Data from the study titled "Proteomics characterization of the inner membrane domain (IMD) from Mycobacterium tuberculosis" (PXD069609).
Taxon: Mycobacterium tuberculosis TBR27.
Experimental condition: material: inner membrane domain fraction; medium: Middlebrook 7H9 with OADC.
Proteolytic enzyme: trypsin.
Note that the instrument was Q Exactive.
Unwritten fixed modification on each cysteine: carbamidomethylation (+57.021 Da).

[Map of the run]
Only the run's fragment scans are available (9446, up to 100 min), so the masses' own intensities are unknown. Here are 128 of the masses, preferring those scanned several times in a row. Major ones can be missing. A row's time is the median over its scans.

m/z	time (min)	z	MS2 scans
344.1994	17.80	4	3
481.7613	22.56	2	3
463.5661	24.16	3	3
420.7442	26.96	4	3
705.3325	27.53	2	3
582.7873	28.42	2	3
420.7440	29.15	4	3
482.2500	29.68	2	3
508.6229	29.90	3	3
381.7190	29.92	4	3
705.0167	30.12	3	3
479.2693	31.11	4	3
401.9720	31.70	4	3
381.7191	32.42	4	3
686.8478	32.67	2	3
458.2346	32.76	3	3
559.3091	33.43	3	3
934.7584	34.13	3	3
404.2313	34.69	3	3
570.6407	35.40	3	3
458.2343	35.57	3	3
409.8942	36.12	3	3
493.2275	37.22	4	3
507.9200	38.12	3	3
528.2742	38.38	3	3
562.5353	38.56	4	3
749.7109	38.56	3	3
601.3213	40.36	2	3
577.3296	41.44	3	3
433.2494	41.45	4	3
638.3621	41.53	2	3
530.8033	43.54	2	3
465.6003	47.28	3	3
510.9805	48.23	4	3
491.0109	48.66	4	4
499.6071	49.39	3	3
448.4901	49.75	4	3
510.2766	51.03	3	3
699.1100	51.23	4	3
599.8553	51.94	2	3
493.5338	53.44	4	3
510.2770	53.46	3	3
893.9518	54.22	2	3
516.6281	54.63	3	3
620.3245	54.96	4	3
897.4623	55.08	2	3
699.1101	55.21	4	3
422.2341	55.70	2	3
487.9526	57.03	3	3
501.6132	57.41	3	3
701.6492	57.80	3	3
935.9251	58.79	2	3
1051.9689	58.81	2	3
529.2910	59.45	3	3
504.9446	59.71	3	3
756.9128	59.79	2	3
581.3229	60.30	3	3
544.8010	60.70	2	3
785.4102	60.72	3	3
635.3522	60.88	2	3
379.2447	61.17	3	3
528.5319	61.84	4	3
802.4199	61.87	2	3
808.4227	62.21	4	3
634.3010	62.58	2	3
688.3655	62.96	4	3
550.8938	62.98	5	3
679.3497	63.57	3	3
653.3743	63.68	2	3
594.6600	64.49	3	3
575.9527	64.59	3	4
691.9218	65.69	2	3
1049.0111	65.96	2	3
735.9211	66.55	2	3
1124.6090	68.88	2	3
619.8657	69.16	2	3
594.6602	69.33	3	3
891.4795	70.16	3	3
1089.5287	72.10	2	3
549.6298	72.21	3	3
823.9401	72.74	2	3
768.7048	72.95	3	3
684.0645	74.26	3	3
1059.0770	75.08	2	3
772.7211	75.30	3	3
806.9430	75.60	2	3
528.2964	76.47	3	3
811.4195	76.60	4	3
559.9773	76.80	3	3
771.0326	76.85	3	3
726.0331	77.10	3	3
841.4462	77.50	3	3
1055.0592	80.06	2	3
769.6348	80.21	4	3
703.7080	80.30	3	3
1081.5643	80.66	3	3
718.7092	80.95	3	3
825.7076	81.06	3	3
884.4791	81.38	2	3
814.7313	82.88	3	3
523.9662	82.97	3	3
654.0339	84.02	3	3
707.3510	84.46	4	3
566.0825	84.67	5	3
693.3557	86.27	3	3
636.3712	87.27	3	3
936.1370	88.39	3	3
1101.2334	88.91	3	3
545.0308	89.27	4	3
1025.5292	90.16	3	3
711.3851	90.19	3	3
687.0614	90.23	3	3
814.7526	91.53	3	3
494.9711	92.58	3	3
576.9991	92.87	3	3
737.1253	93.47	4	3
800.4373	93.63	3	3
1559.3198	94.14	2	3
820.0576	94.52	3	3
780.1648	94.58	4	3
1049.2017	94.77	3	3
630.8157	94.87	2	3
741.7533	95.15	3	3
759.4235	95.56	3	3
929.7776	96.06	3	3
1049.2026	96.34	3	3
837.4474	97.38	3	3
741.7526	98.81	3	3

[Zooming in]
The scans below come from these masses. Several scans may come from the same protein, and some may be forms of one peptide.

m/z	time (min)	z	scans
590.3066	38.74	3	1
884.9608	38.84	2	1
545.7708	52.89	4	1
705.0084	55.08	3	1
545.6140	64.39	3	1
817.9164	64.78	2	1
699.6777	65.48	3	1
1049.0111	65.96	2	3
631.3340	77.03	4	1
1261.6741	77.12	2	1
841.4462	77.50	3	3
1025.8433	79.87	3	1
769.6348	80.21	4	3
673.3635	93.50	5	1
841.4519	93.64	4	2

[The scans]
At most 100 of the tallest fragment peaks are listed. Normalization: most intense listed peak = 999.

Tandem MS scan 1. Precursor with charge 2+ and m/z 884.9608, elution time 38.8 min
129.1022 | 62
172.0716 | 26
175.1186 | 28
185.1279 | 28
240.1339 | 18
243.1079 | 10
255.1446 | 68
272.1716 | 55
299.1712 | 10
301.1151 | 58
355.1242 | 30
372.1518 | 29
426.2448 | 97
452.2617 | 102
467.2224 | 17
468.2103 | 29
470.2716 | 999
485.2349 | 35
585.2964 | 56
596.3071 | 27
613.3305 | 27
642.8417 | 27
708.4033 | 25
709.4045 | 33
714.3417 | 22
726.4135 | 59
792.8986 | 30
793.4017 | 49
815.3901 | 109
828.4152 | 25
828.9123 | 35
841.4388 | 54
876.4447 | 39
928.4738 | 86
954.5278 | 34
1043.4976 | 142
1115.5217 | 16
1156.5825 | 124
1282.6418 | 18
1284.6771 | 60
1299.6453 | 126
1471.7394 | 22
Top hit: IANGEKLDITEDPTPR
Match probability: 99%
Lower-ranked matches: none
Interpreted peaks: 172.07 [int(NG)], 175.12 [y1], 185.13 [b2], 243.11 [int(ANG)], 255.14 [y2-NH3], 272.17 [y2], 299.17 [b3], 301.12 [int(NGE)], 372.15 [int(ANGE)], 452.26 [y4-H2O], 467.22 [b5-H2O], 468.21 [b5-NH3], 470.27 [y4], 485.23 [b5], 585.30 [y5], 596.31 [b6-NH3], 613.33 [b6], 642.84 [y11 2+], 708.40 [b7-H2O], 714.34 [y6], 726.41 [b7], 792.90 [y14 2+], 793.40 [y14 2+ isotope], 815.39 [y7], 828.42 [y15 2+], 828.91 [y15 2+ isotope], 841.44 [b8], 876.44 [prec-NH3 2+], 928.47 [y8], 954.53 [b9], 1043.50 [y9], 1156.58 [y10], 1284.68 [y11], 1299.65 [b12]

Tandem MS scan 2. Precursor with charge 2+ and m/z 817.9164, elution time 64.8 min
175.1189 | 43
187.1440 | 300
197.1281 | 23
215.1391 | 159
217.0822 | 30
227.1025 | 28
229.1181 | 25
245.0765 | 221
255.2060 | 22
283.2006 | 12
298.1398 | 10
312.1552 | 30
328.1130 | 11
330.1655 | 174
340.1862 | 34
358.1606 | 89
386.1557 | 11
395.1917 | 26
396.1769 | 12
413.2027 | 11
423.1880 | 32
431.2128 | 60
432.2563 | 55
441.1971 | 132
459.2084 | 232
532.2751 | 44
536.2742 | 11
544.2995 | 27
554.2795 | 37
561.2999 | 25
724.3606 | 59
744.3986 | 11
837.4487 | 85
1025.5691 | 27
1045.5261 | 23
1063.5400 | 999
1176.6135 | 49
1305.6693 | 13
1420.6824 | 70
Top hit: TIDEIPELYESAVR
Match probability: 99%
Lower-ranked matches: none
Interpreted peaks: 175.12 [y1], 187.14 [a2], 197.13 [b2-H2O], 215.14 [b2], 217.08 [int(ES)], 227.10 [int(PE)], 229.12 [int(ID)], 245.08 [int(DE)], 312.16 [b3-H2O], 330.17 [b3], 340.19 [int(EIP)], 358.16 [int(IDE)], 431.21 [a4], 432.26 [y4], 441.20 [b4-H2O], 459.21 [b4], 532.28 [y9 2+], 554.28 [b5-H2O], 561.30 [y5], 724.36 [y6], 837.45 [y7], 1045.53 [y9-H2O], 1063.54 [y9], 1305.67 [y11], 1420.68 [y12]

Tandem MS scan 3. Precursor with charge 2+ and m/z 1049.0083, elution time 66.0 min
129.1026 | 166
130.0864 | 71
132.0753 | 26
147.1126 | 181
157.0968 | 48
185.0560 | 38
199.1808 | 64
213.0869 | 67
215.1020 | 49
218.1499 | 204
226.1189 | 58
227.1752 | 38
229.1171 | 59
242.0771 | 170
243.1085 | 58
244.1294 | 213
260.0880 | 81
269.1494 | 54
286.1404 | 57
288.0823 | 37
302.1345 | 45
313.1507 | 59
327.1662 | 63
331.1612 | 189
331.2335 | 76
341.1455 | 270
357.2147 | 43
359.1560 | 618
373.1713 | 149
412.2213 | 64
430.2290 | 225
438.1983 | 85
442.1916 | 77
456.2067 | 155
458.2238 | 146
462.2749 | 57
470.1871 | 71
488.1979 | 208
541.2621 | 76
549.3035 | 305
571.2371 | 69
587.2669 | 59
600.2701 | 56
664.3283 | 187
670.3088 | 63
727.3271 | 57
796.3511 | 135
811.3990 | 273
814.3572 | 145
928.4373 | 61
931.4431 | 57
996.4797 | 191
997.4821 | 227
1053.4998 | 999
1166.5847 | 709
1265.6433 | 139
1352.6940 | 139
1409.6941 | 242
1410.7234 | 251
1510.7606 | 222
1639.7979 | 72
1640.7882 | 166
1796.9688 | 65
Top hit: VDSGVETGSVIGGQFDSMLAK
Match probability: 99%
Lower-ranked matches: none
Interpreted peaks: 129.10 [y1-H2O], 130.09 [y1-NH3], 147.11 [y1], 157.10 [int(GV)], 215.10 [b2], 218.15 [y2], 226.12 [int(SGV-H2O)], 229.12 [int(VE)], 242.08 [int(DSG-H2O)], 243.11 [int(GGQ)], 244.13 [int(SGV)], 260.09 [int(DSG)], 286.14 [int(GVE)], 302.13 [b3], 331.16 [a4], 331.23 [y3], 341.15 [b4-H2O], 357.21 [int(GSVI)], 359.16 [b4], 373.17 [int(SGVE)], 430.23 [a5], 458.22 [b5], 462.27 [y4], 549.30 [y5], 587.27 [b6], 664.33 [y6], 670.31 [b7-H2O], 727.33 [b8-H2O], 811.40 [y7], 814.36 [b9-H2O], 931.44 [b10], 996.48 [y9], 997.48 [y9 isotope], 1053.50 [y10], 1166.58 [y11], 1265.64 [y12], 1352.69 [y13], 1409.69 [y14], 1510.76 [y15], 1639.80 [y16]

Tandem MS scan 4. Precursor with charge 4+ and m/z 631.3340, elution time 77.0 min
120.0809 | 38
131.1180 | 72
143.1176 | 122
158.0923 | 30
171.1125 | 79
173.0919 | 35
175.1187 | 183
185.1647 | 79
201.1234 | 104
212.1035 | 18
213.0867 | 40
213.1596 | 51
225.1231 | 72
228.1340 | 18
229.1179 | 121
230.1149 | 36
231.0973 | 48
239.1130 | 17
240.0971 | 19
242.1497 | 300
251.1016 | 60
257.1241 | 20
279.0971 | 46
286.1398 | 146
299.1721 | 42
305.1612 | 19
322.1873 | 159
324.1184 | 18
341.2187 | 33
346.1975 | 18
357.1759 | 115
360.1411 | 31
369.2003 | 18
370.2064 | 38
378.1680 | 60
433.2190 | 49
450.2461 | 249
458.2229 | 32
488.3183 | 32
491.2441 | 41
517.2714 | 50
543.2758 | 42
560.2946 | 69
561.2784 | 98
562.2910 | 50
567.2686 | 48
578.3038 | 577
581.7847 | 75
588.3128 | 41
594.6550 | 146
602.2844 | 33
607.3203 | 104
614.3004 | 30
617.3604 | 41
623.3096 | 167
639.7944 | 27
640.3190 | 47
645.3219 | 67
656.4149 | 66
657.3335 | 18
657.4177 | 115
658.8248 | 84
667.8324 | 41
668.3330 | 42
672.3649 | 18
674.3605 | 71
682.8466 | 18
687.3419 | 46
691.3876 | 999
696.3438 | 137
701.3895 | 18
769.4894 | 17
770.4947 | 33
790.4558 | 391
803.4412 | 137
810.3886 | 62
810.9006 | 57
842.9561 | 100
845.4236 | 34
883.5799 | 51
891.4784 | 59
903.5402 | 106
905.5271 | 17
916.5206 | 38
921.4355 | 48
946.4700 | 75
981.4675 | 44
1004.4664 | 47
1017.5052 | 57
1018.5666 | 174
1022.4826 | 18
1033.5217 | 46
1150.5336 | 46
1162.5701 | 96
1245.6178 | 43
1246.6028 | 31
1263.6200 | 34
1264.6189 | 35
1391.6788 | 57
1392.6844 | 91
Top hit: LQVEHPVTEETAGIDLVLQQFR
Match probability: 99%
Lower-ranked matches: none
Interpreted peaks: 120.08 [immonium F], 143.12 [int(GI-CO)], 158.09 [y1-NH3], 171.11 [int(GI)], 173.09 [int(TA)], 175.12 [y1], 185.16 [int(LV-CO)], 201.12 [int(VT)], 212.10 [int(TAG-H2O)], 213.09 [int(TE-H2O)], 213.16 [int(LV)], 225.12 [b2-NH3], 228.13 [int(QV)], 229.12 [int(VE)], 230.11 [int(TAG)], 231.10 [int(TE)], 242.15 [b2], 257.12 [int(QQ)], 286.14 [int(GID)], 305.16 [y2-NH3], 322.19 [y2], 341.22 [b3], 346.20 [y5 2+], 357.18 [int(QVE)], 360.14 [int(TEE)], 370.21 [int(LQQ)], 433.22 [y3-NH3], 450.25 [y3], 517.27 [b9 2+], 560.29 [y4-H2O], 561.28 [y4-NH3], 562.29 [y4-NH3 isotope], 578.30 [y4], 581.78 [b10 2+], 607.32 [b5], 623.31 [b11-H2O 2+], 658.82 [b12-H2O 2+], 667.83 [b12 2+], 668.33 [b12 2+ isotope], 672.36 [y12-NH3 2+], 674.36 [y5-NH3], 687.34 [b6-NH3], 691.39 [y5], 696.34 [b13 2+], 790.46 [y6], 803.44 [b7], 903.54 [y7], 1018.57 [y8], 1033.52 [b9], 1162.57 [b10], 1245.62 [b11-H2O], 1246.60 [b11-NH3], 1263.62 [b11], 1264.62 [b11 isotope], 1391.68 [b13], 1392.68 [b13 isotope]

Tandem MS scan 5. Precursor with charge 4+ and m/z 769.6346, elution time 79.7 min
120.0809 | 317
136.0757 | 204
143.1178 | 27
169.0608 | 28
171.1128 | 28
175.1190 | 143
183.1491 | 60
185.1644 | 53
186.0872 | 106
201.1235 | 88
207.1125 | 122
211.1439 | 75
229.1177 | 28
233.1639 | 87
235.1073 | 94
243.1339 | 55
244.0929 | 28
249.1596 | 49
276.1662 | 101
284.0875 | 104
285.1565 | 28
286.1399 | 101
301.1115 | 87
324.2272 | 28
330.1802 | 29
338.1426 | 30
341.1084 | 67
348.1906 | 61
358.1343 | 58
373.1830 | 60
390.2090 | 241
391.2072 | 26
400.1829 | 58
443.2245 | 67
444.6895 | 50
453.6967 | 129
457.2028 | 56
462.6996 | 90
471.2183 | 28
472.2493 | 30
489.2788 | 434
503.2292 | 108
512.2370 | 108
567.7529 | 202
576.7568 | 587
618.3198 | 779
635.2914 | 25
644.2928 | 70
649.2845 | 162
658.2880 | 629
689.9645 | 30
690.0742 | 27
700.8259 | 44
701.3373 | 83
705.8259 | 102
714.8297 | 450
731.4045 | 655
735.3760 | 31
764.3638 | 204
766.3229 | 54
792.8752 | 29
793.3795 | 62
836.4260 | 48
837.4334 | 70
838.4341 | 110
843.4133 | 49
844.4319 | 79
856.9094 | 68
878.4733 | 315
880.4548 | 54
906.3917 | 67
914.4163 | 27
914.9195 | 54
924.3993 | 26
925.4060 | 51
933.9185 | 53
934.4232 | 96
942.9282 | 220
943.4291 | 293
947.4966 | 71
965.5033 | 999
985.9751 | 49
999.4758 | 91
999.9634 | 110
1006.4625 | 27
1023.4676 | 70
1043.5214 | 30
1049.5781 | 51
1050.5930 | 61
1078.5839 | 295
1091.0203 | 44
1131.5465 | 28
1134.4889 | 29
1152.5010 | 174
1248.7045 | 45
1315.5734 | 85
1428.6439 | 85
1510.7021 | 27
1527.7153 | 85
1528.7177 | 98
Top hit: EAHYHGAGTVEYLVGQDGLISFLEVNTR
Match probability: 99%
Lower-ranked matches: none
Interpreted peaks: 120.08 [immonium F], 136.08 [immonium Y], 143.12 [int(GL-CO)], 171.11 [int(GL)], 175.12 [y1], 186.09 [int(GQ)], 201.12 [int(TV)], 207.11 [int(SF-CO)], 229.12 [int(VE)], 235.11 [int(SF)], 243.13 [int(LE)], 244.09 [int(QD)], 276.17 [y2], 285.16 [int(VGQ)], 286.14 [int(DGL)], 301.11 [int(GQD)], 330.18 [int(ISF-H2O)], 338.14 [b3], 348.19 [int(ISF)], 358.13 [int(GQDG)], 373.18 [y3-NH3], 390.21 [y3], 391.21 [y3 isotope], 400.18 [int(VGQD)], 453.70 [b9-H2O 2+], 462.70 [b9 2+], 472.25 [y4-NH3], 489.28 [y4], 503.23 [b10-H2O 2+], 512.24 [b10 2+], 567.75 [b11-H2O 2+], 576.76 [b11 2+], 618.32 [y5], 649.28 [b12-H2O 2+], 658.29 [b12 2+], 705.83 [b13-H2O 2+], 714.83 [b13 2+], 731.40 [y6], 764.36 [b14 2+], 766.32 [b7], 792.88 [b15 2+], 856.91 [b16 2+], 878.47 [y7], 906.39 [b9-H2O], 914.42 [b17 2+], 914.92 [b17 2+ isotope], 924.40 [b9], 933.92 [b18-H2O 2+], 934.42 [b18-NH3 2+], 942.93 [b18 2+], 943.43 [b18 2+ isotope], 947.50 [y8-H2O], 965.50 [y8], 999.48 [b19 2+], 999.96 [b19 2+ isotope], 1023.47 [b10], 1078.58 [y9], 1091.02 [b21-NH3 2+], 1134.49 [b11-H2O], 1152.50 [b11], 1248.70 [y11], 1315.57 [b12], 1428.64 [b13], 1527.72 [b14], 1528.72 [b14 isotope]

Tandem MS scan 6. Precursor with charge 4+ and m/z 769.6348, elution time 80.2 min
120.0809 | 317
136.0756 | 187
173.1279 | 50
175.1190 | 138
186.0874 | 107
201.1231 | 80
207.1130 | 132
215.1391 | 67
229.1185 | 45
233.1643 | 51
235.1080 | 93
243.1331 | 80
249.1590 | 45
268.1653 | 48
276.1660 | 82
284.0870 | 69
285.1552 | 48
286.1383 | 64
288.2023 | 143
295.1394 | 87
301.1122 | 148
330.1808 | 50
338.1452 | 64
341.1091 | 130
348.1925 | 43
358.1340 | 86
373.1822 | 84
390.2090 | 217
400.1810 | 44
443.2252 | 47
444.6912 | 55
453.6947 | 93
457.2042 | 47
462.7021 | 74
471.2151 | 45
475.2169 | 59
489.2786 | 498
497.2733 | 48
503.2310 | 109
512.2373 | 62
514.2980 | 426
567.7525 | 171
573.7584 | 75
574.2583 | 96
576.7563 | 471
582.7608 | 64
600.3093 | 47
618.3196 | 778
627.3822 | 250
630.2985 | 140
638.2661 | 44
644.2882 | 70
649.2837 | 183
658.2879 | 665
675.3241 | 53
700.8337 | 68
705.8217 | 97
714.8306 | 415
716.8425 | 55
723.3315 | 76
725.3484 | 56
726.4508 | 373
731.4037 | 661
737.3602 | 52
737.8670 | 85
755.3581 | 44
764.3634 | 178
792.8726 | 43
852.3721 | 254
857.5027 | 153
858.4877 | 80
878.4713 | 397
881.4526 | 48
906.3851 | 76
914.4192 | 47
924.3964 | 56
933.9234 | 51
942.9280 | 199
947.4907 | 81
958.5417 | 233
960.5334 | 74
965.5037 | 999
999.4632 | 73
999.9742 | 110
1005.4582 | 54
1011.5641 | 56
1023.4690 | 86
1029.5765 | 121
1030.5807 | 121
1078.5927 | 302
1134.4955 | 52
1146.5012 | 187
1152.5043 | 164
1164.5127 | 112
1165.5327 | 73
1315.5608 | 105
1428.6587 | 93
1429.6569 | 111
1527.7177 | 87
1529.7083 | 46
The same precursor as scan 5. Shared peaks include scan 5's y2, y3, y4, y5, y6, y7, y8 and y9.
Top hit: EAHYHGAGTVEYLVGQDGLISFLEVNTR
Match probability: 99%
Lower-ranked matches: none
Interpreted peaks: 120.08 [immonium F], 136.08 [immonium Y], 173.13 [int(TV-CO)], 175.12 [y1], 186.09 [int(GQ)], 201.12 [int(TV)], 207.11 [int(SF-CO)], 215.14 [int(LE-CO)], 229.12 [int(VE)], 235.11 [int(SF)], 243.13 [int(LE)], 276.17 [y2], 285.16 [int(VGQ)], 286.14 [int(DGL)], 301.11 [int(GQD)], 330.18 [int(ISF-H2O)], 338.15 [b3], 348.19 [int(ISF)], 358.13 [int(GQDG)], 373.18 [y3-NH3], 390.21 [y3], 400.18 [int(VGQD)], 453.69 [b9-H2O 2+], 462.70 [b9 2+], 489.28 [y4], 503.23 [b10-H2O 2+], 512.24 [b10 2+], 567.75 [b11-H2O 2+], 576.76 [b11 2+], 600.31 [y5-H2O], 618.32 [y5], 638.27 [b5], 649.28 [b12-H2O 2+], 658.29 [b12 2+], 705.82 [b13-H2O 2+], 714.83 [b13 2+], 731.40 [y6], 755.36 [b14-H2O 2+], 764.36 [b14 2+], 792.87 [b15 2+], 878.47 [y7], 906.39 [b9-H2O], 914.42 [b17 2+], 924.40 [b9], 933.92 [b18-H2O 2+], 942.93 [b18 2+], 947.49 [y8-H2O], 965.50 [y8], 999.46 [b19 2+], 999.97 [b19 2+ isotope], 1005.46 [b10-H2O], 1023.47 [b10], 1078.59 [y9], 1134.50 [b11-H2O], 1152.50 [b11], 1315.56 [b12], 1428.66 [b13], 1429.66 [b13 isotope], 1527.72 [b14]

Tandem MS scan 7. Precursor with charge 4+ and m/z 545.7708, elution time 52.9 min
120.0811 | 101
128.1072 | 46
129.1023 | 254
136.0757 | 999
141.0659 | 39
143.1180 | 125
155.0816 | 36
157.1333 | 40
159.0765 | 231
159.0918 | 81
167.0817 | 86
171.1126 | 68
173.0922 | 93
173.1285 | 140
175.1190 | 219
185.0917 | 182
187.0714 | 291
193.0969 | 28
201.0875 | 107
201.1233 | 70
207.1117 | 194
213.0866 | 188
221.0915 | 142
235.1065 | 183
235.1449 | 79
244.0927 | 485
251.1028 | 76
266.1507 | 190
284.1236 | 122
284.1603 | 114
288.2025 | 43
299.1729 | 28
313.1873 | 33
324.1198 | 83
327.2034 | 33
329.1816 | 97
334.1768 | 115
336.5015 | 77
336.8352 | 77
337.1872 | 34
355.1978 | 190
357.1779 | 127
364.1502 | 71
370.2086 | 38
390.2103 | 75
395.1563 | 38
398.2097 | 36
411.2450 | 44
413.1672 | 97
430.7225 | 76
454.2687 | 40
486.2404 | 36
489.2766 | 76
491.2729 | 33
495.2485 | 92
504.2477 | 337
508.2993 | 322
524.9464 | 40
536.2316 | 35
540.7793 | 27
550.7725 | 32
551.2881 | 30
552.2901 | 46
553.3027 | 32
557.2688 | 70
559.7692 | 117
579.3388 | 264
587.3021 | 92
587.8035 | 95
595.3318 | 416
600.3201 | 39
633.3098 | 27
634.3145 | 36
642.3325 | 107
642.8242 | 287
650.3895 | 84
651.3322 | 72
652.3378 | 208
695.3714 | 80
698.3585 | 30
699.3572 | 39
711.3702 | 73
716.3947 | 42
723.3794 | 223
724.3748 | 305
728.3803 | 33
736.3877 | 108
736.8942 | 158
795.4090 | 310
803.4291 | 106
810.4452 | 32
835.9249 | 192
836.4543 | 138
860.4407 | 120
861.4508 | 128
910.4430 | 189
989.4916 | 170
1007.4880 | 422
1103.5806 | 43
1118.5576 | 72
Top hit: DAGLPSVAVYAEPDAESPHVR
Match probability: 99%
Lower-ranked matches: none
Interpreted peaks: 136.08 [immonium Y], 143.12 [int(GL-CO)], 159.08 [a2], 167.08 [int(PS-H2O)], 171.11 [int(GL)], 173.09 [int(AE-CO)], 175.12 [y1], 185.09 [int(PS)], 187.07 [b2], 201.09 [int(AE)], 207.11 [int(YA-CO)], 213.09 [int(PD)], 235.11 [int(YA)], 244.09 [b3], 266.15 [int(PSV-H2O)], 284.12 [int(PDA)], 284.16 [int(PSV)], 329.18 [a4], 334.18 [int(AVY)], 336.50 [y9 3+], 336.84 [y9 3+ isotope], 355.20 [int(GLPS)], 357.18 [b4], 364.15 [int(YAE)], 398.21 [y7 2+], 411.25 [y3], 413.17 [int(AEPD)], 454.27 [int(PSVAV)], 491.27 [y4-NH3], 495.25 [y9-H2O 2+], 504.25 [y9 2+], 508.30 [y4], 559.77 [y10-H2O 2+], 595.33 [y5], 711.37 [b8], 724.37 [y6], 795.41 [y7], 810.45 [b9], 910.44 [y8], 989.49 [y9-H2O], 1007.49 [y9]
Probable second peptide in the scan: VTALKPNELVEWSHPLGHR (4+, m/z 546.55): 201.12 [b2], 579.34 [y5], 716.39 [y6], 803.43 [y7], 1118.56 [y9]

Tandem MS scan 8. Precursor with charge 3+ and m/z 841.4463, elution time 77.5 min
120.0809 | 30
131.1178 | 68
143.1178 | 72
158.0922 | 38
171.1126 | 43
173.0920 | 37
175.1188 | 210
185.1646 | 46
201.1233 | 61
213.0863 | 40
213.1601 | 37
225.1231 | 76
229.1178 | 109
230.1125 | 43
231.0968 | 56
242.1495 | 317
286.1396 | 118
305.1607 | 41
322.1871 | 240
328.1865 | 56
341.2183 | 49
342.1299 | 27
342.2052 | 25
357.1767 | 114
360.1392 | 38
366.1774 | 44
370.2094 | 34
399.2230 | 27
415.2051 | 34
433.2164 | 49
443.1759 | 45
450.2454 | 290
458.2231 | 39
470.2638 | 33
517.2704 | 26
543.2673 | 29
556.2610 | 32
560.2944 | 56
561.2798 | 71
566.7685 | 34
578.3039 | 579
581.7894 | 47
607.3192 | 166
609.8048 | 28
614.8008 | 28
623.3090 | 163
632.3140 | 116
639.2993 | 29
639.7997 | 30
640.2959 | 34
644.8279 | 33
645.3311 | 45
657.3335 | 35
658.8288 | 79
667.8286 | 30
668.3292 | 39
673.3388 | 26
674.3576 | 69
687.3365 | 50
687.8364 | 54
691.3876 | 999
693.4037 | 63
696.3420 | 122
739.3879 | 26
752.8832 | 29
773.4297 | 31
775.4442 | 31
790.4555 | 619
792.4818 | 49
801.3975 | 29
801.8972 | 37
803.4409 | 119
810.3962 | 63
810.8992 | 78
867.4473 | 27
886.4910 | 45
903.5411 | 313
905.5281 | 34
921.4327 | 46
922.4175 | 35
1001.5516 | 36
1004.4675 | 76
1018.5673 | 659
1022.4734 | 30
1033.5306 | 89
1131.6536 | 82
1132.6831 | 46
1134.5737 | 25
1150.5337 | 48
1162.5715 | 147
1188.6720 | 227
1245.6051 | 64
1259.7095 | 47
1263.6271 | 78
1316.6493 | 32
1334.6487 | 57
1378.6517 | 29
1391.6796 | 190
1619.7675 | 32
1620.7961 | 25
The same neutral mass as scan 4, at another charge and at about the same time. The peaks in common include that scan's y1, y2, y3, y4, y5, y6, y7 and y8.
Top hit: LQVEHPVTEETAGIDLVLQQFR
Match probability: 99%
Lower-ranked matches: none
Interpreted peaks: 120.08 [immonium F], 143.12 [int(GI-CO)], 158.09 [y1-NH3], 171.11 [int(GI)], 173.09 [int(TA)], 175.12 [y1], 185.16 [int(LV-CO)], 201.12 [int(VT)], 213.09 [int(TE-H2O)], 213.16 [int(LV)], 225.12 [b2-NH3], 229.12 [int(VE)], 230.11 [int(TAG)], 231.10 [int(TE)], 242.15 [b2], 286.14 [int(GID)], 305.16 [y2-NH3], 322.19 [y2], 328.19 [int(DLV)], 341.22 [b3], 342.13 [int(TEE-H2O)], 342.21 [int(IDL)], 357.18 [int(QVE)], 360.14 [int(TEE)], 366.18 [int(VEH)], 370.21 [int(LQQ)], 399.22 [int(GIDL)], 433.22 [y3-NH3], 450.25 [y3], 470.26 [b4], 517.27 [b9 2+], 556.26 [int(PVTEE)], 560.29 [y4-H2O], 561.28 [y4-NH3], 578.30 [y4], 581.79 [b10 2+], 607.32 [b5], 623.31 [b11-H2O 2+], 632.31 [b11 2+], 658.83 [b12-H2O 2+], 667.83 [b12 2+], 668.33 [b12 2+ isotope], 674.36 [y5-NH3], 687.84 [b13-NH3 2+], 691.39 [y5], 696.34 [b13 2+], 752.88 [b14 2+], 773.43 [y6-NH3], 775.44 [a7], 790.46 [y6], 801.40 [b15-H2O 2+], 801.90 [b15-H2O 2+ isotope], 803.44 [b7], 810.40 [b15 2+], 810.90 [b15 2+ isotope], 903.54 [y7], 1018.57 [y8], 1033.53 [b9], 1131.65 [y9], 1134.57 [a10], 1162.57 [b10], 1188.67 [y10], 1245.61 [b11-H2O], 1259.71 [y11], 1263.63 [b11], 1316.65 [b12-H2O], 1334.65 [b12], 1391.68 [b13]

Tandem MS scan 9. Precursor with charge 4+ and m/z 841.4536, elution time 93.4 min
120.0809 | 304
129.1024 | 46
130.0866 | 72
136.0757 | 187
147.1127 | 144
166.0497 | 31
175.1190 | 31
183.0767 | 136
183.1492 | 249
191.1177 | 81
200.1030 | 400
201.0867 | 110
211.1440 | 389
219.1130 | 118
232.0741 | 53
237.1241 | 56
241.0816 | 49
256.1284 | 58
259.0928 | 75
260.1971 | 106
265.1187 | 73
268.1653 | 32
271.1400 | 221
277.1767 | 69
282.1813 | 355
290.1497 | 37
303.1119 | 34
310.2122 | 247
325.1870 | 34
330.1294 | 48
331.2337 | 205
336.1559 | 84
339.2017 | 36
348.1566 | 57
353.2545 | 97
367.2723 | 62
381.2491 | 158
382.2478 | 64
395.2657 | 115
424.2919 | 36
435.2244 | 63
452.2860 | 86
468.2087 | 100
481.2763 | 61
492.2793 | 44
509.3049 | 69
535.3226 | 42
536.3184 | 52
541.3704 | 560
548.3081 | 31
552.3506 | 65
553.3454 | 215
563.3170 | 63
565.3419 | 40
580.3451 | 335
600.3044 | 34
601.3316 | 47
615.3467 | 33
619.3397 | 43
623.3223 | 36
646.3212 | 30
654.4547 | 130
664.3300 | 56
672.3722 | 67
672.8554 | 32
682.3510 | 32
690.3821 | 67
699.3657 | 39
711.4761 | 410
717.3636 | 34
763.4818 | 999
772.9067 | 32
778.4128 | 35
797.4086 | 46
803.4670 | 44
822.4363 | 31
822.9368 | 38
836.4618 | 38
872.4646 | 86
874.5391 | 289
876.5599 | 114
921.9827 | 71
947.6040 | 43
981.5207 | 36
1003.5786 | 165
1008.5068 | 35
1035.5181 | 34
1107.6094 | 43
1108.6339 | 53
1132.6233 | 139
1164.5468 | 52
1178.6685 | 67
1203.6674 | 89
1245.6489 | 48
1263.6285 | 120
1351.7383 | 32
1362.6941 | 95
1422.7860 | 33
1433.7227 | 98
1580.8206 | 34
Top hit: AQAPLVPGTPDPVKGADEVVAFAEEYGLPIAIK
Match probability: 99%
Lower-ranked matches: none
Interpreted peaks: 120.08 [immonium F], 129.10 [y1-H2O], 130.09 [y1-NH3], 136.08 [immonium Y], 147.11 [y1], 183.08 [b2-NH3], 200.10 [b2], 256.13 [int(PGT)], 260.20 [y2], 268.17 [int(GLP)], 271.14 [b3], 282.18 [int(APL)], 290.15 [int(AFA)], 310.21 [int(PLV)], 330.13 [int(AEE)], 331.23 [y3], 348.16 [int(FAE)], 381.25 [int(APLV)], 382.25 [int(PVKG)], 395.27 [int(LPIA)], 468.21 [int(PGTPD)], 481.28 [b5], 541.37 [y5], 552.35 [a6], 563.32 [b6-NH3], 565.34 [int(PLVPGT)], 580.35 [b6], 654.45 [y6], 711.48 [y7], 874.54 [y8], 921.98 [b19 2+], 1003.58 [y9], 1132.62 [y10], 1203.67 [y11]
Probable second peptide in the scan: TYAVLAALQAGDAVACAIPLPPIAR (3+, m/z 841.46): 175.12 [y1], 265.12 [b2], 336.16 [b3], 435.22 [b4], 548.31 [b5], 553.35 [y5], 619.34 [b6], 690.38 [b7], 763.48 [y7], 803.47 [b8], 876.56 [y8], 947.60 [y9], 1178.67 [y11], 1245.65 [b13]

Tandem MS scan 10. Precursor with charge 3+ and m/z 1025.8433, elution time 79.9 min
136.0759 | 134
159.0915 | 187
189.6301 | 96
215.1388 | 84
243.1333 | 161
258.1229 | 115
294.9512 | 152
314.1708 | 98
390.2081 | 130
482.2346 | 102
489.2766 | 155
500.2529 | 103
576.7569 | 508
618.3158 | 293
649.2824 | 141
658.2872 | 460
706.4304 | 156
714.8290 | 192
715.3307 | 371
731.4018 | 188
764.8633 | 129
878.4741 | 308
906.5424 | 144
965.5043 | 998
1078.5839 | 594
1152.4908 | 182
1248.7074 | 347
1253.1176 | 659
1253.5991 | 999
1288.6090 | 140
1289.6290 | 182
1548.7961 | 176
The same neutral mass as scan 5, at another charge and at about the same time. The peaks in common include that scan's b13 2+, y3, y4, y5, y6, y7, y8 and y9.
Top hit: EAHYHGAGTVEYLVGQDGLISFLEVNTR
Match probability: 90%
Lower-ranked matches: none
Interpreted peaks: 136.08 [immonium Y], 215.14 [int(LE-CO)], 243.13 [int(LE)], 390.21 [y3], 489.28 [y4], 576.76 [b11 2+], 618.32 [y5], 649.28 [b12-H2O 2+], 658.29 [b12 2+], 714.83 [b13 2+], 731.40 [y6], 878.47 [y7], 965.50 [y8], 1078.58 [y9], 1152.49 [b11], 1548.80 [y14]

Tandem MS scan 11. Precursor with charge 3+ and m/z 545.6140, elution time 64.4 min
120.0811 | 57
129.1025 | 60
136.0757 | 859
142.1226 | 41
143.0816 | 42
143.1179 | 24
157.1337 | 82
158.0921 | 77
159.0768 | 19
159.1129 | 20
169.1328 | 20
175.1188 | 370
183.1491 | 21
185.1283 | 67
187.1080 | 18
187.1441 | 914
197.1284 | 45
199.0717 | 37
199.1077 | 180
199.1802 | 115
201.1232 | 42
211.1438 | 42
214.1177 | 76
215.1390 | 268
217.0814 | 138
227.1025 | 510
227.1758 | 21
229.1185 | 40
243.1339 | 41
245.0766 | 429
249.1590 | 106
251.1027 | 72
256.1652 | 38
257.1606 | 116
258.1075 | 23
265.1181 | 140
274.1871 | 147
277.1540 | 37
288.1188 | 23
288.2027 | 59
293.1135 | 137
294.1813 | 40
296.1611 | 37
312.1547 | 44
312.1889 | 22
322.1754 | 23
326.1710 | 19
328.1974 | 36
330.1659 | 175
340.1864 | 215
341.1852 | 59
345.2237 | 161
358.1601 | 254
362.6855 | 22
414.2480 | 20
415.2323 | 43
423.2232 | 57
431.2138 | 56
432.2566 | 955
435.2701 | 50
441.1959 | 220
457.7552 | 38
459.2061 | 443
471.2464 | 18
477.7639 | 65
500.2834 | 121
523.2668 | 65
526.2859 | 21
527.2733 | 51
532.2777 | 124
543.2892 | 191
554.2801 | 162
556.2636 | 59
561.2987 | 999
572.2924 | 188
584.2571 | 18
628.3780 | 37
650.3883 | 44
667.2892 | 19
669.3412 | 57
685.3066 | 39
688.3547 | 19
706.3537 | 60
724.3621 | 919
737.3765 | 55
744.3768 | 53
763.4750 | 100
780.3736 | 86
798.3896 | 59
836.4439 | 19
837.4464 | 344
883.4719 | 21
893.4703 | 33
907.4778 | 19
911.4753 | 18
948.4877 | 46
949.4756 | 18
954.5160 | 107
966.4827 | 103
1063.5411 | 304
The same neutral mass as scan 2, in a different charge state and at about the same time. Recurring here: that scan's b4, y1, y4, y5, y6, y7, y9 and y9 2+.
Top hit: TIDEIPELYESAVR
Match probability: 99%
Lower-ranked matches: none
Interpreted peaks: 136.08 [immonium Y], 158.09 [y1-NH3], 159.08 [int(SA)], 175.12 [y1], 183.15 [int(IP-CO)], 187.14 [a2], 197.13 [b2-H2O], 199.07 [int(ES-H2O)], 199.11 [int(PE-CO)], 201.12 [int(ID-CO)], 211.14 [int(IP)], 215.14 [b2], 217.08 [int(ES)], 227.10 [int(PE)], 229.12 [int(ID)], 243.13 [int(EI)], 245.08 [int(DE)], 249.16 [int(LY-CO)], 257.16 [y2-NH3], 265.12 [int(YE-CO)], 274.19 [y2], 277.15 [int(LY)], 288.12 [int(ESA)], 293.11 [int(YE)], 312.15 [b3-H2O], 322.18 [int(EIP-H2O)], 328.20 [y3-NH3], 330.17 [b3], 340.19 [int(EIP)], 341.19 [int(EIP) isotope], 345.22 [y3], 358.16 [int(IDE)], 362.69 [y6 2+], 414.25 [y4-H2O], 415.23 [y4-NH3], 431.21 [a4], 432.26 [y4], 441.20 [b4-H2O], 459.21 [b4], 471.25 [int(IDEI)], 523.27 [y9-H2O 2+], 532.28 [y9 2+], 543.29 [y5-H2O], 554.28 [b5-H2O], 561.30 [y5], 572.29 [b5], 669.34 [b6], 706.35 [y6-H2O], 724.36 [y6], 780.37 [b7-H2O], 798.39 [b7], 837.45 [y7], 883.47 [a8], 911.48 [b8], 966.48 [y8], 1063.54 [y9]
Probable second peptide in the scan: ALAVFGGMGLR (2+, m/z 546.31): 185.13 [b2], 256.17 [b3], 288.20 [y2], 737.38 [y7], 836.44 [y8], 907.48 [y9]

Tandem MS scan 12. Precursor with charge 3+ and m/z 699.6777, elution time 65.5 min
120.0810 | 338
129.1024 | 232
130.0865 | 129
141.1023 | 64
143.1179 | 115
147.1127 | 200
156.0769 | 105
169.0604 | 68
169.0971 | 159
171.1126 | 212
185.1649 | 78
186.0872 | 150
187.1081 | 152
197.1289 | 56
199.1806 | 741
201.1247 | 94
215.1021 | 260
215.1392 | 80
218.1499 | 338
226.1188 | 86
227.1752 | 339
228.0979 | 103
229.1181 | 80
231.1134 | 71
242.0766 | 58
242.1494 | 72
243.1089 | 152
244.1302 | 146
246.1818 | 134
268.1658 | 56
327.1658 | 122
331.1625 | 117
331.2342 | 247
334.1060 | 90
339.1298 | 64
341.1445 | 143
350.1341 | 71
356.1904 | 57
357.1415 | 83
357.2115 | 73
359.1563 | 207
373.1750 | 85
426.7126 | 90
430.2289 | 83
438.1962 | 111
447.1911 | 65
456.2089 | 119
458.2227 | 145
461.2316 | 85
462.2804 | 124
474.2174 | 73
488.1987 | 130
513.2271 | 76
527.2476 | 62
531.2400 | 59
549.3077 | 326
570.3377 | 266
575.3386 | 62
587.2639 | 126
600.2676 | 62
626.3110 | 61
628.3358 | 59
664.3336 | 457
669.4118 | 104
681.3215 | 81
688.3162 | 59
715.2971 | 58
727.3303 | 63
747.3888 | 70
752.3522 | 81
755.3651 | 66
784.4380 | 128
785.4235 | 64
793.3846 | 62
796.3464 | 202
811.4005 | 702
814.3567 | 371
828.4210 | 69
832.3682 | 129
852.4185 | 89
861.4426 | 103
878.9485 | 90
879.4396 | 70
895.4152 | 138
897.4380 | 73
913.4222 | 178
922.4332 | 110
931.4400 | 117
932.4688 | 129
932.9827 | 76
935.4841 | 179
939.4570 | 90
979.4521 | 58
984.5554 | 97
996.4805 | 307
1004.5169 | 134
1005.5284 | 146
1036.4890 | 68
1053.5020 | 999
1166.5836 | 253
Same neutral mass as scan 3, in a different charge state and at about the same time. The peaks in common include that scan's y3, y4, y5, y6, y7, y9, y10 and y11.
Top hit: VDSGVETGSVIGGQFDSMLAK
Match probability: 99%
Lower-ranked matches: none
Interpreted peaks: 120.08 [immonium F], 129.10 [y1-H2O], 130.09 [y1-NH3], 143.12 [int(IG-CO)], 147.11 [y1], 171.11 [int(IG)], 186.09 [int(GQ)], 187.11 [a2], 201.12 [y2-NH3], 215.10 [b2], 218.15 [y2], 226.12 [int(SGV-H2O)], 229.12 [int(VE)], 243.11 [int(GGQ)], 244.13 [int(SGV)], 331.16 [a4], 331.23 [y3], 334.11 [int(DSM)], 341.14 [b4-H2O], 350.13 [int(FDS)], 356.19 [int(IGGQ)], 357.21 [int(GSVI)], 359.16 [b4], 373.18 [int(SGVE)], 430.23 [a5], 447.19 [int(DSML)], 458.22 [b5], 461.23 [y8-H2O 2+], 462.28 [y4], 527.25 [y10 2+], 549.31 [y5], 587.26 [b6], 664.33 [y6], 688.32 [b7], 727.33 [b8-H2O], 793.38 [y7-H2O], 811.40 [y7], 814.36 [b9-H2O], 832.37 [b9], 913.42 [b10-H2O], 922.43 [y8-NH3], 931.44 [b10], 939.46 [y8], 979.45 [y9-NH3], 996.48 [y9], 1053.50 [y10], 1166.58 [y11]

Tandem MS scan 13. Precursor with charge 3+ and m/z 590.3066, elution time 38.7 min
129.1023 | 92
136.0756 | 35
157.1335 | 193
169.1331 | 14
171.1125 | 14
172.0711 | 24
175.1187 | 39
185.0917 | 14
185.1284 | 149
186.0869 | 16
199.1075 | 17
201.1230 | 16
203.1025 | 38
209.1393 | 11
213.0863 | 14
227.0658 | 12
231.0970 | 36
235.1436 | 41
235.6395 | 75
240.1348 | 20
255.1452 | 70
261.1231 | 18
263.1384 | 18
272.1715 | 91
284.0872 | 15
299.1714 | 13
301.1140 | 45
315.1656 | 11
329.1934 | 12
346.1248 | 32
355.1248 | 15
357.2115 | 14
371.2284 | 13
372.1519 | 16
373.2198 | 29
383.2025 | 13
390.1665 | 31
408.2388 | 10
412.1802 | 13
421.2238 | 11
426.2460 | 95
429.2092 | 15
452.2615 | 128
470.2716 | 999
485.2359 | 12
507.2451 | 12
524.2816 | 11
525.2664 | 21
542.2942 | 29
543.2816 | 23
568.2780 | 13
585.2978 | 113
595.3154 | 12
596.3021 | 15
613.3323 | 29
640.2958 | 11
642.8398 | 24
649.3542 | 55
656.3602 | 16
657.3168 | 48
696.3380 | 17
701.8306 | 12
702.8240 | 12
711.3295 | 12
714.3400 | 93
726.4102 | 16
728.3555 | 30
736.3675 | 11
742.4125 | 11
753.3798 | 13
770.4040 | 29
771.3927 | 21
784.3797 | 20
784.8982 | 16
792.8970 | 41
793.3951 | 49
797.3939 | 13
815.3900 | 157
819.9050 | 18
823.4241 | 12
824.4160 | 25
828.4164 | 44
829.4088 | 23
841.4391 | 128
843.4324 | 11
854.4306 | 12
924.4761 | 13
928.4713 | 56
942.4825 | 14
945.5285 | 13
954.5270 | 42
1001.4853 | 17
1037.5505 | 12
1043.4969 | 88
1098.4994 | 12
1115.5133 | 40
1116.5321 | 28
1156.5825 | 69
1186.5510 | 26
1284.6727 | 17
The same neutral mass as scan 1, in a different charge state and at about the same time. Shared peaks include scan 1's y7, y8, y9, y10, y11, y11 2+, y14 2+ and y15 2+.
Top hit: IANGEKLDITEDPTPR
Match probability: 99%
Lower-ranked matches: none
Interpreted peaks: 157.13 [a2], 171.11 [int(PT-CO)], 172.07 [int(NG)], 175.12 [y1], 185.09 [int(DP-CO)], 185.13 [b2], 186.09 [int(AN)], 199.11 [int(PT)], 203.10 [int(TE-CO)], 213.09 [int(DP)], 231.10 [int(TE)], 235.64 [y4 2+], 255.15 [y2-NH3], 272.17 [y2], 299.17 [b3], 301.11 [int(NGE)], 315.17 [int(GEK)], 346.12 [int(TED)], 357.21 [int(KLD)], 371.23 [int(EKL)], 372.15 [int(ANGE)], 373.22 [y3], 421.22 [b8 2+], 429.21 [int(NGEK)], 452.26 [y4-H2O], 470.27 [y4], 485.24 [b5], 568.28 [y5-NH3], 585.30 [y5], 595.32 [b6-H2O], 596.30 [b6-NH3], 613.33 [b6], 642.84 [y11 2+], 714.34 [y6], 726.41 [b7], 784.38 [y14-NH3 2+], 792.90 [y14 2+], 793.40 [y14 2+ isotope], 815.39 [y7], 819.91 [y15-NH3 2+], 823.42 [b8-H2O], 824.42 [b8-NH3], 828.42 [y15 2+], 841.44 [b8], 928.47 [y8], 954.53 [b9], 1043.50 [y9], 1156.58 [y10], 1284.67 [y11]

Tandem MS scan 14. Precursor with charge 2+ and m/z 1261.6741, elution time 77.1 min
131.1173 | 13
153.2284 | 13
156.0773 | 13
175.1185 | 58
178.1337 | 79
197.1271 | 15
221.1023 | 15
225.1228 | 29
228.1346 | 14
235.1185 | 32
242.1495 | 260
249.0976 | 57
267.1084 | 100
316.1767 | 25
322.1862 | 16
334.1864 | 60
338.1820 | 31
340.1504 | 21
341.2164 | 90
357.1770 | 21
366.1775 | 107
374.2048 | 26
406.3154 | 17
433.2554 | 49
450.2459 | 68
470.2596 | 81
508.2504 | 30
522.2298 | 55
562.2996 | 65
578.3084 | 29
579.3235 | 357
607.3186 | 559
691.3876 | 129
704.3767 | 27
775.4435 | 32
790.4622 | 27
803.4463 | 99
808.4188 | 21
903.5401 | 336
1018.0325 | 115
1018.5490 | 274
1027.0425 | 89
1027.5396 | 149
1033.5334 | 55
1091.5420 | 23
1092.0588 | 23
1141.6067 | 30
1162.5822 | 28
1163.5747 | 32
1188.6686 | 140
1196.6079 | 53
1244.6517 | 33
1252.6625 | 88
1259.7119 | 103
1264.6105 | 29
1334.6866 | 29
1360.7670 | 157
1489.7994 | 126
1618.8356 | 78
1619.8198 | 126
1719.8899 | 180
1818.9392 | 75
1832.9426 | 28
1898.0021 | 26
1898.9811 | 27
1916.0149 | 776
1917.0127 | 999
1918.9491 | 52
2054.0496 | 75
The same neutral mass as scan 8, at another charge and at about the same time. Shared peaks include scan 8's y3, y4, y5, y6, y7, y8, y10 and y11.
Top hit: LQVEHPVTEETAGIDLVLQQFR
Match probability: 90%
Lower-ranked matches: none
Interpreted peaks: 175.12 [y1], 197.13 [int(PV)], 225.12 [b2-NH3], 228.13 [int(QV)], 235.12 [int(HP)], 242.15 [b2], 249.10 [int(EH-H2O)], 267.11 [int(EH)], 322.19 [y2], 334.19 [int(HPV)], 341.22 [b3], 357.18 [int(QVE)], 366.18 [int(VEH)], 450.25 [y3], 470.26 [b4], 578.31 [y4], 579.32 [a5], 607.32 [b5], 691.39 [y5], 704.38 [b6], 775.44 [a7], 790.46 [y6], 803.45 [b7], 903.54 [y7], 1018.03 [y18-H2O 2+], 1018.55 [y8], 1027.04 [y18 2+], 1027.54 [y18 2+ isotope], 1033.53 [b9], 1091.54 [y19 2+], 1092.06 [b20-H2O 2+], 1162.58 [b10], 1163.57 [b10 isotope], 1188.67 [y10], 1196.61 [y21-NH3 2+], 1252.66 [prec-H2O 2+], 1259.71 [y11], 1334.69 [b12], 1360.77 [y12], 1489.80 [y13], 1618.84 [y14], 1619.82 [b15], 1719.89 [y15], 1818.94 [y16], 1898.00 [y17-H2O], 1898.98 [y17-NH3], 1916.01 [y17], 1917.01 [y17 isotope]

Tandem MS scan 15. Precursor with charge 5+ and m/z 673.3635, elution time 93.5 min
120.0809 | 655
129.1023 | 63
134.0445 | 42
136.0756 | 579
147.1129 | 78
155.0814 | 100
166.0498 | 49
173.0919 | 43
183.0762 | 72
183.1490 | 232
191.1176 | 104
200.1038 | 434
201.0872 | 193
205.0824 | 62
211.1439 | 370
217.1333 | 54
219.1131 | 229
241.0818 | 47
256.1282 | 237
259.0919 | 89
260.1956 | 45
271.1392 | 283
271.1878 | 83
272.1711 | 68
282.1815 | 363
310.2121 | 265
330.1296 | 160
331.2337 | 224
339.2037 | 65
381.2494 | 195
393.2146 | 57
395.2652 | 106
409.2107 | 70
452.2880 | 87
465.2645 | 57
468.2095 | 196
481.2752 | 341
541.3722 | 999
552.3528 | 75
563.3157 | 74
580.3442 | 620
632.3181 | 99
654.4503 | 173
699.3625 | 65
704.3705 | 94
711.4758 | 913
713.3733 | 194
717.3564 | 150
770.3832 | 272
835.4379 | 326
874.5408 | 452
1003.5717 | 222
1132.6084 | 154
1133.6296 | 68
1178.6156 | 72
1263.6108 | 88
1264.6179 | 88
Same neutral mass as scan 9, at another charge and at about the same time. Shared peaks include scan 9's y2, y3, y5, y6, y7, y8, y9 and y10.
Top hit: AQAPLVPGTPDPVKGADEVVAFAEEYGLPIAIK
Match probability: 90%
Lower-ranked matches: none
Interpreted peaks: 120.08 [immonium F], 129.10 [y1-H2O], 136.08 [immonium Y], 147.11 [y1], 155.08 [int(PG)], 173.09 [int(AE-CO)], 183.08 [b2-NH3], 183.15 [int(PL-CO)], 191.12 [int(AF-CO)], 200.10 [b2], 201.09 [int(AE)], 211.14 [int(PL)], 219.11 [int(AF)], 241.08 [int(EE-H2O)], 256.13 [int(PGT)], 259.09 [int(EE)], 260.20 [y2], 271.14 [b3], 271.19 [y5 2+], 282.18 [int(APL)], 310.21 [int(PLV)], 330.13 [int(AEE)], 331.23 [y3], 381.25 [int(APLV)], 395.27 [int(LPIA)], 409.21 [int(PDPV)], 468.21 [int(PGTPD)], 481.28 [b5], 541.37 [y5], 552.35 [a6], 563.32 [b6-NH3], 580.34 [b6], 654.45 [y6], 711.48 [y7], 874.54 [y8], 1003.57 [y9], 1132.61 [y10], 1133.63 [y10 isotope]

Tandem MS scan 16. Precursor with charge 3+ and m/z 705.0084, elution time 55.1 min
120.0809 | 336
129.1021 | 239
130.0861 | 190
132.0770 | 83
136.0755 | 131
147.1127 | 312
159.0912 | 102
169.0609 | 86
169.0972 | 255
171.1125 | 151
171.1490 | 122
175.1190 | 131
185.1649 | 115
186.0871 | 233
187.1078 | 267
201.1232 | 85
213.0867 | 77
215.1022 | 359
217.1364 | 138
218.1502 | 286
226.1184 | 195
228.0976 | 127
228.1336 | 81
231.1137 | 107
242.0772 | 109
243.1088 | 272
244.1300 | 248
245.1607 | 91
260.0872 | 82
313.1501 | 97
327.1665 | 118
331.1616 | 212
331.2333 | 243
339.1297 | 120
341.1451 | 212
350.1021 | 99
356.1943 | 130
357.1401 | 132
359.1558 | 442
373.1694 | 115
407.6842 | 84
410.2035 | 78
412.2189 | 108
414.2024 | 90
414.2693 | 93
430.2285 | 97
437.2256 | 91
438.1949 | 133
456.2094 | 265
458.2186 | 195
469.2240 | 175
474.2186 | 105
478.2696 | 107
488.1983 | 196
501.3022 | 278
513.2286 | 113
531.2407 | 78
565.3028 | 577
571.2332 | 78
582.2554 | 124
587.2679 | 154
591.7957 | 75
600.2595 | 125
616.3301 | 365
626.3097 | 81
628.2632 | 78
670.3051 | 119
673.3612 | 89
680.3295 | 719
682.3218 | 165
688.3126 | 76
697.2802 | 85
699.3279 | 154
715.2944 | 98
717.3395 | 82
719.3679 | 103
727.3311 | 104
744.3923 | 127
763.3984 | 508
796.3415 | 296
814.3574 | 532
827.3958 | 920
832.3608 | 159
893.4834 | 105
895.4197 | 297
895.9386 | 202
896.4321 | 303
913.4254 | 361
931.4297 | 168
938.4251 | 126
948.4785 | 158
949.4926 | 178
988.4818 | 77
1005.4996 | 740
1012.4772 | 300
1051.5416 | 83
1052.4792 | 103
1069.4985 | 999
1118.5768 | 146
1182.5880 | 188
Against scan 12, the neutral mass is about 15.99 Da heavier. The peaks in common include scan 12's b4, b6, b7, b9, b10, y1, y2 and y3. Shifted by that mass: scan 12's y4 to 478.27, y5 to 565.30, y6 to 680.33, y7 to 827.40, y9 to 1012.48.
Top hit: VDSGVETGSVIGGQFDSM[Oxidation]LAK
Match probability: 99%
Lower-ranked matches: none
Interpreted peaks: 120.08 [immonium F], 129.10 [y1-H2O], 130.09 [y1-NH3], 147.11 [y1], 171.11 [int(IG)], 186.09 [int(GQ)], 187.11 [a2], 201.12 [y2-NH3], 215.10 [b2], 218.15 [y2], 226.12 [int(SGV-H2O)], 228.13 [int(IGG)], 242.08 [int(DSG-H2O)], 243.11 [int(GGQ)], 244.13 [int(SGV)], 260.09 [int(DSG)], 331.16 [a4], 331.23 [y3], 341.15 [b4-H2O], 350.10 [int(DSM[Oxidation])], 356.19 [int(IGGQ)], 359.16 [b4], 373.17 [int(SGVE)], 414.20 [y7 2+], 414.27 [y4-CH4SO], 469.22 [y8-H2O 2+], 478.27 [y4], 501.30 [y5-CH4SO], 565.30 [y5], 587.27 [b6], 591.80 [y11 2+], 616.33 [y6-CH4SO], 670.31 [b7-H2O], 680.33 [y6], 688.31 [b7], 699.33 [prec-NH3 3+], 727.33 [b8-H2O], 763.40 [y7-CH4SO], 814.36 [b9-H2O], 827.40 [y7], 832.36 [b9], 913.43 [b10-H2O], 931.43 [b10], 938.43 [y8-NH3], 948.48 [y9-CH4SO], 949.49 [y9-CH4SO isotope], 1005.50 [y10-CH4SO], 1012.48 [y9], 1052.48 [y10-NH3], 1069.50 [y10], 1118.58 [y11-CH4SO], 1182.59 [y11]

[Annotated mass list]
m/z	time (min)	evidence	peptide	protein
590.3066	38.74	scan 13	IANGEKLDITEDPTPR	accA3
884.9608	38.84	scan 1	IANGEKLDITEDPTPR	accA3
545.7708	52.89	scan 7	DAGLPSVAVYAEPDAESPHVR	accA3
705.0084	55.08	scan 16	VDSGVETGSVIGGQFDSM[Oxidation]LAK	accA3
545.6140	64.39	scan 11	TIDEIPELYESAVR	accA3
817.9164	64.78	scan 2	TIDEIPELYESAVR	accA3
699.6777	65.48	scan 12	VDSGVETGSVIGGQFDSMLAK	accA3
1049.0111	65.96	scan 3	VDSGVETGSVIGGQFDSMLAK	accA3
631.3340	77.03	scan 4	LQVEHPVTEETAGIDLVLQQFR	accA3
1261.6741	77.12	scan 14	LQVEHPVTEETAGIDLVLQQFR	accA3
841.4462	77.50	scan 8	LQVEHPVTEETAGIDLVLQQFR	accA3
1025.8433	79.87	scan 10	EAHYHGAGTVEYLVGQDGLISFLEVNTR	accA3
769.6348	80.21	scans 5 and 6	EAHYHGAGTVEYLVGQDGLISFLEVNTR	accA3
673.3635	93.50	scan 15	AQAPLVPGTPDPVKGADEVVAFAEEYGLPIAIK	accA3
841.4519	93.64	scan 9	AQAPLVPGTPDPVKGADEVVAFAEEYGLPIAIK	accA3

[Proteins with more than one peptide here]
- Scans 1, 2, 3, 4, 5, 6, 7, 8, 9, 10, 11, 12, 13, 14, 15 and 16: 7 peptides of Biotin-dependent acyl-coenzyme A carboxylase alpha3 subunit (accA3, P96890). These scans cover residues 33-53, 136-168, 183-196, 275-340 and 377-397 of its 600 residues.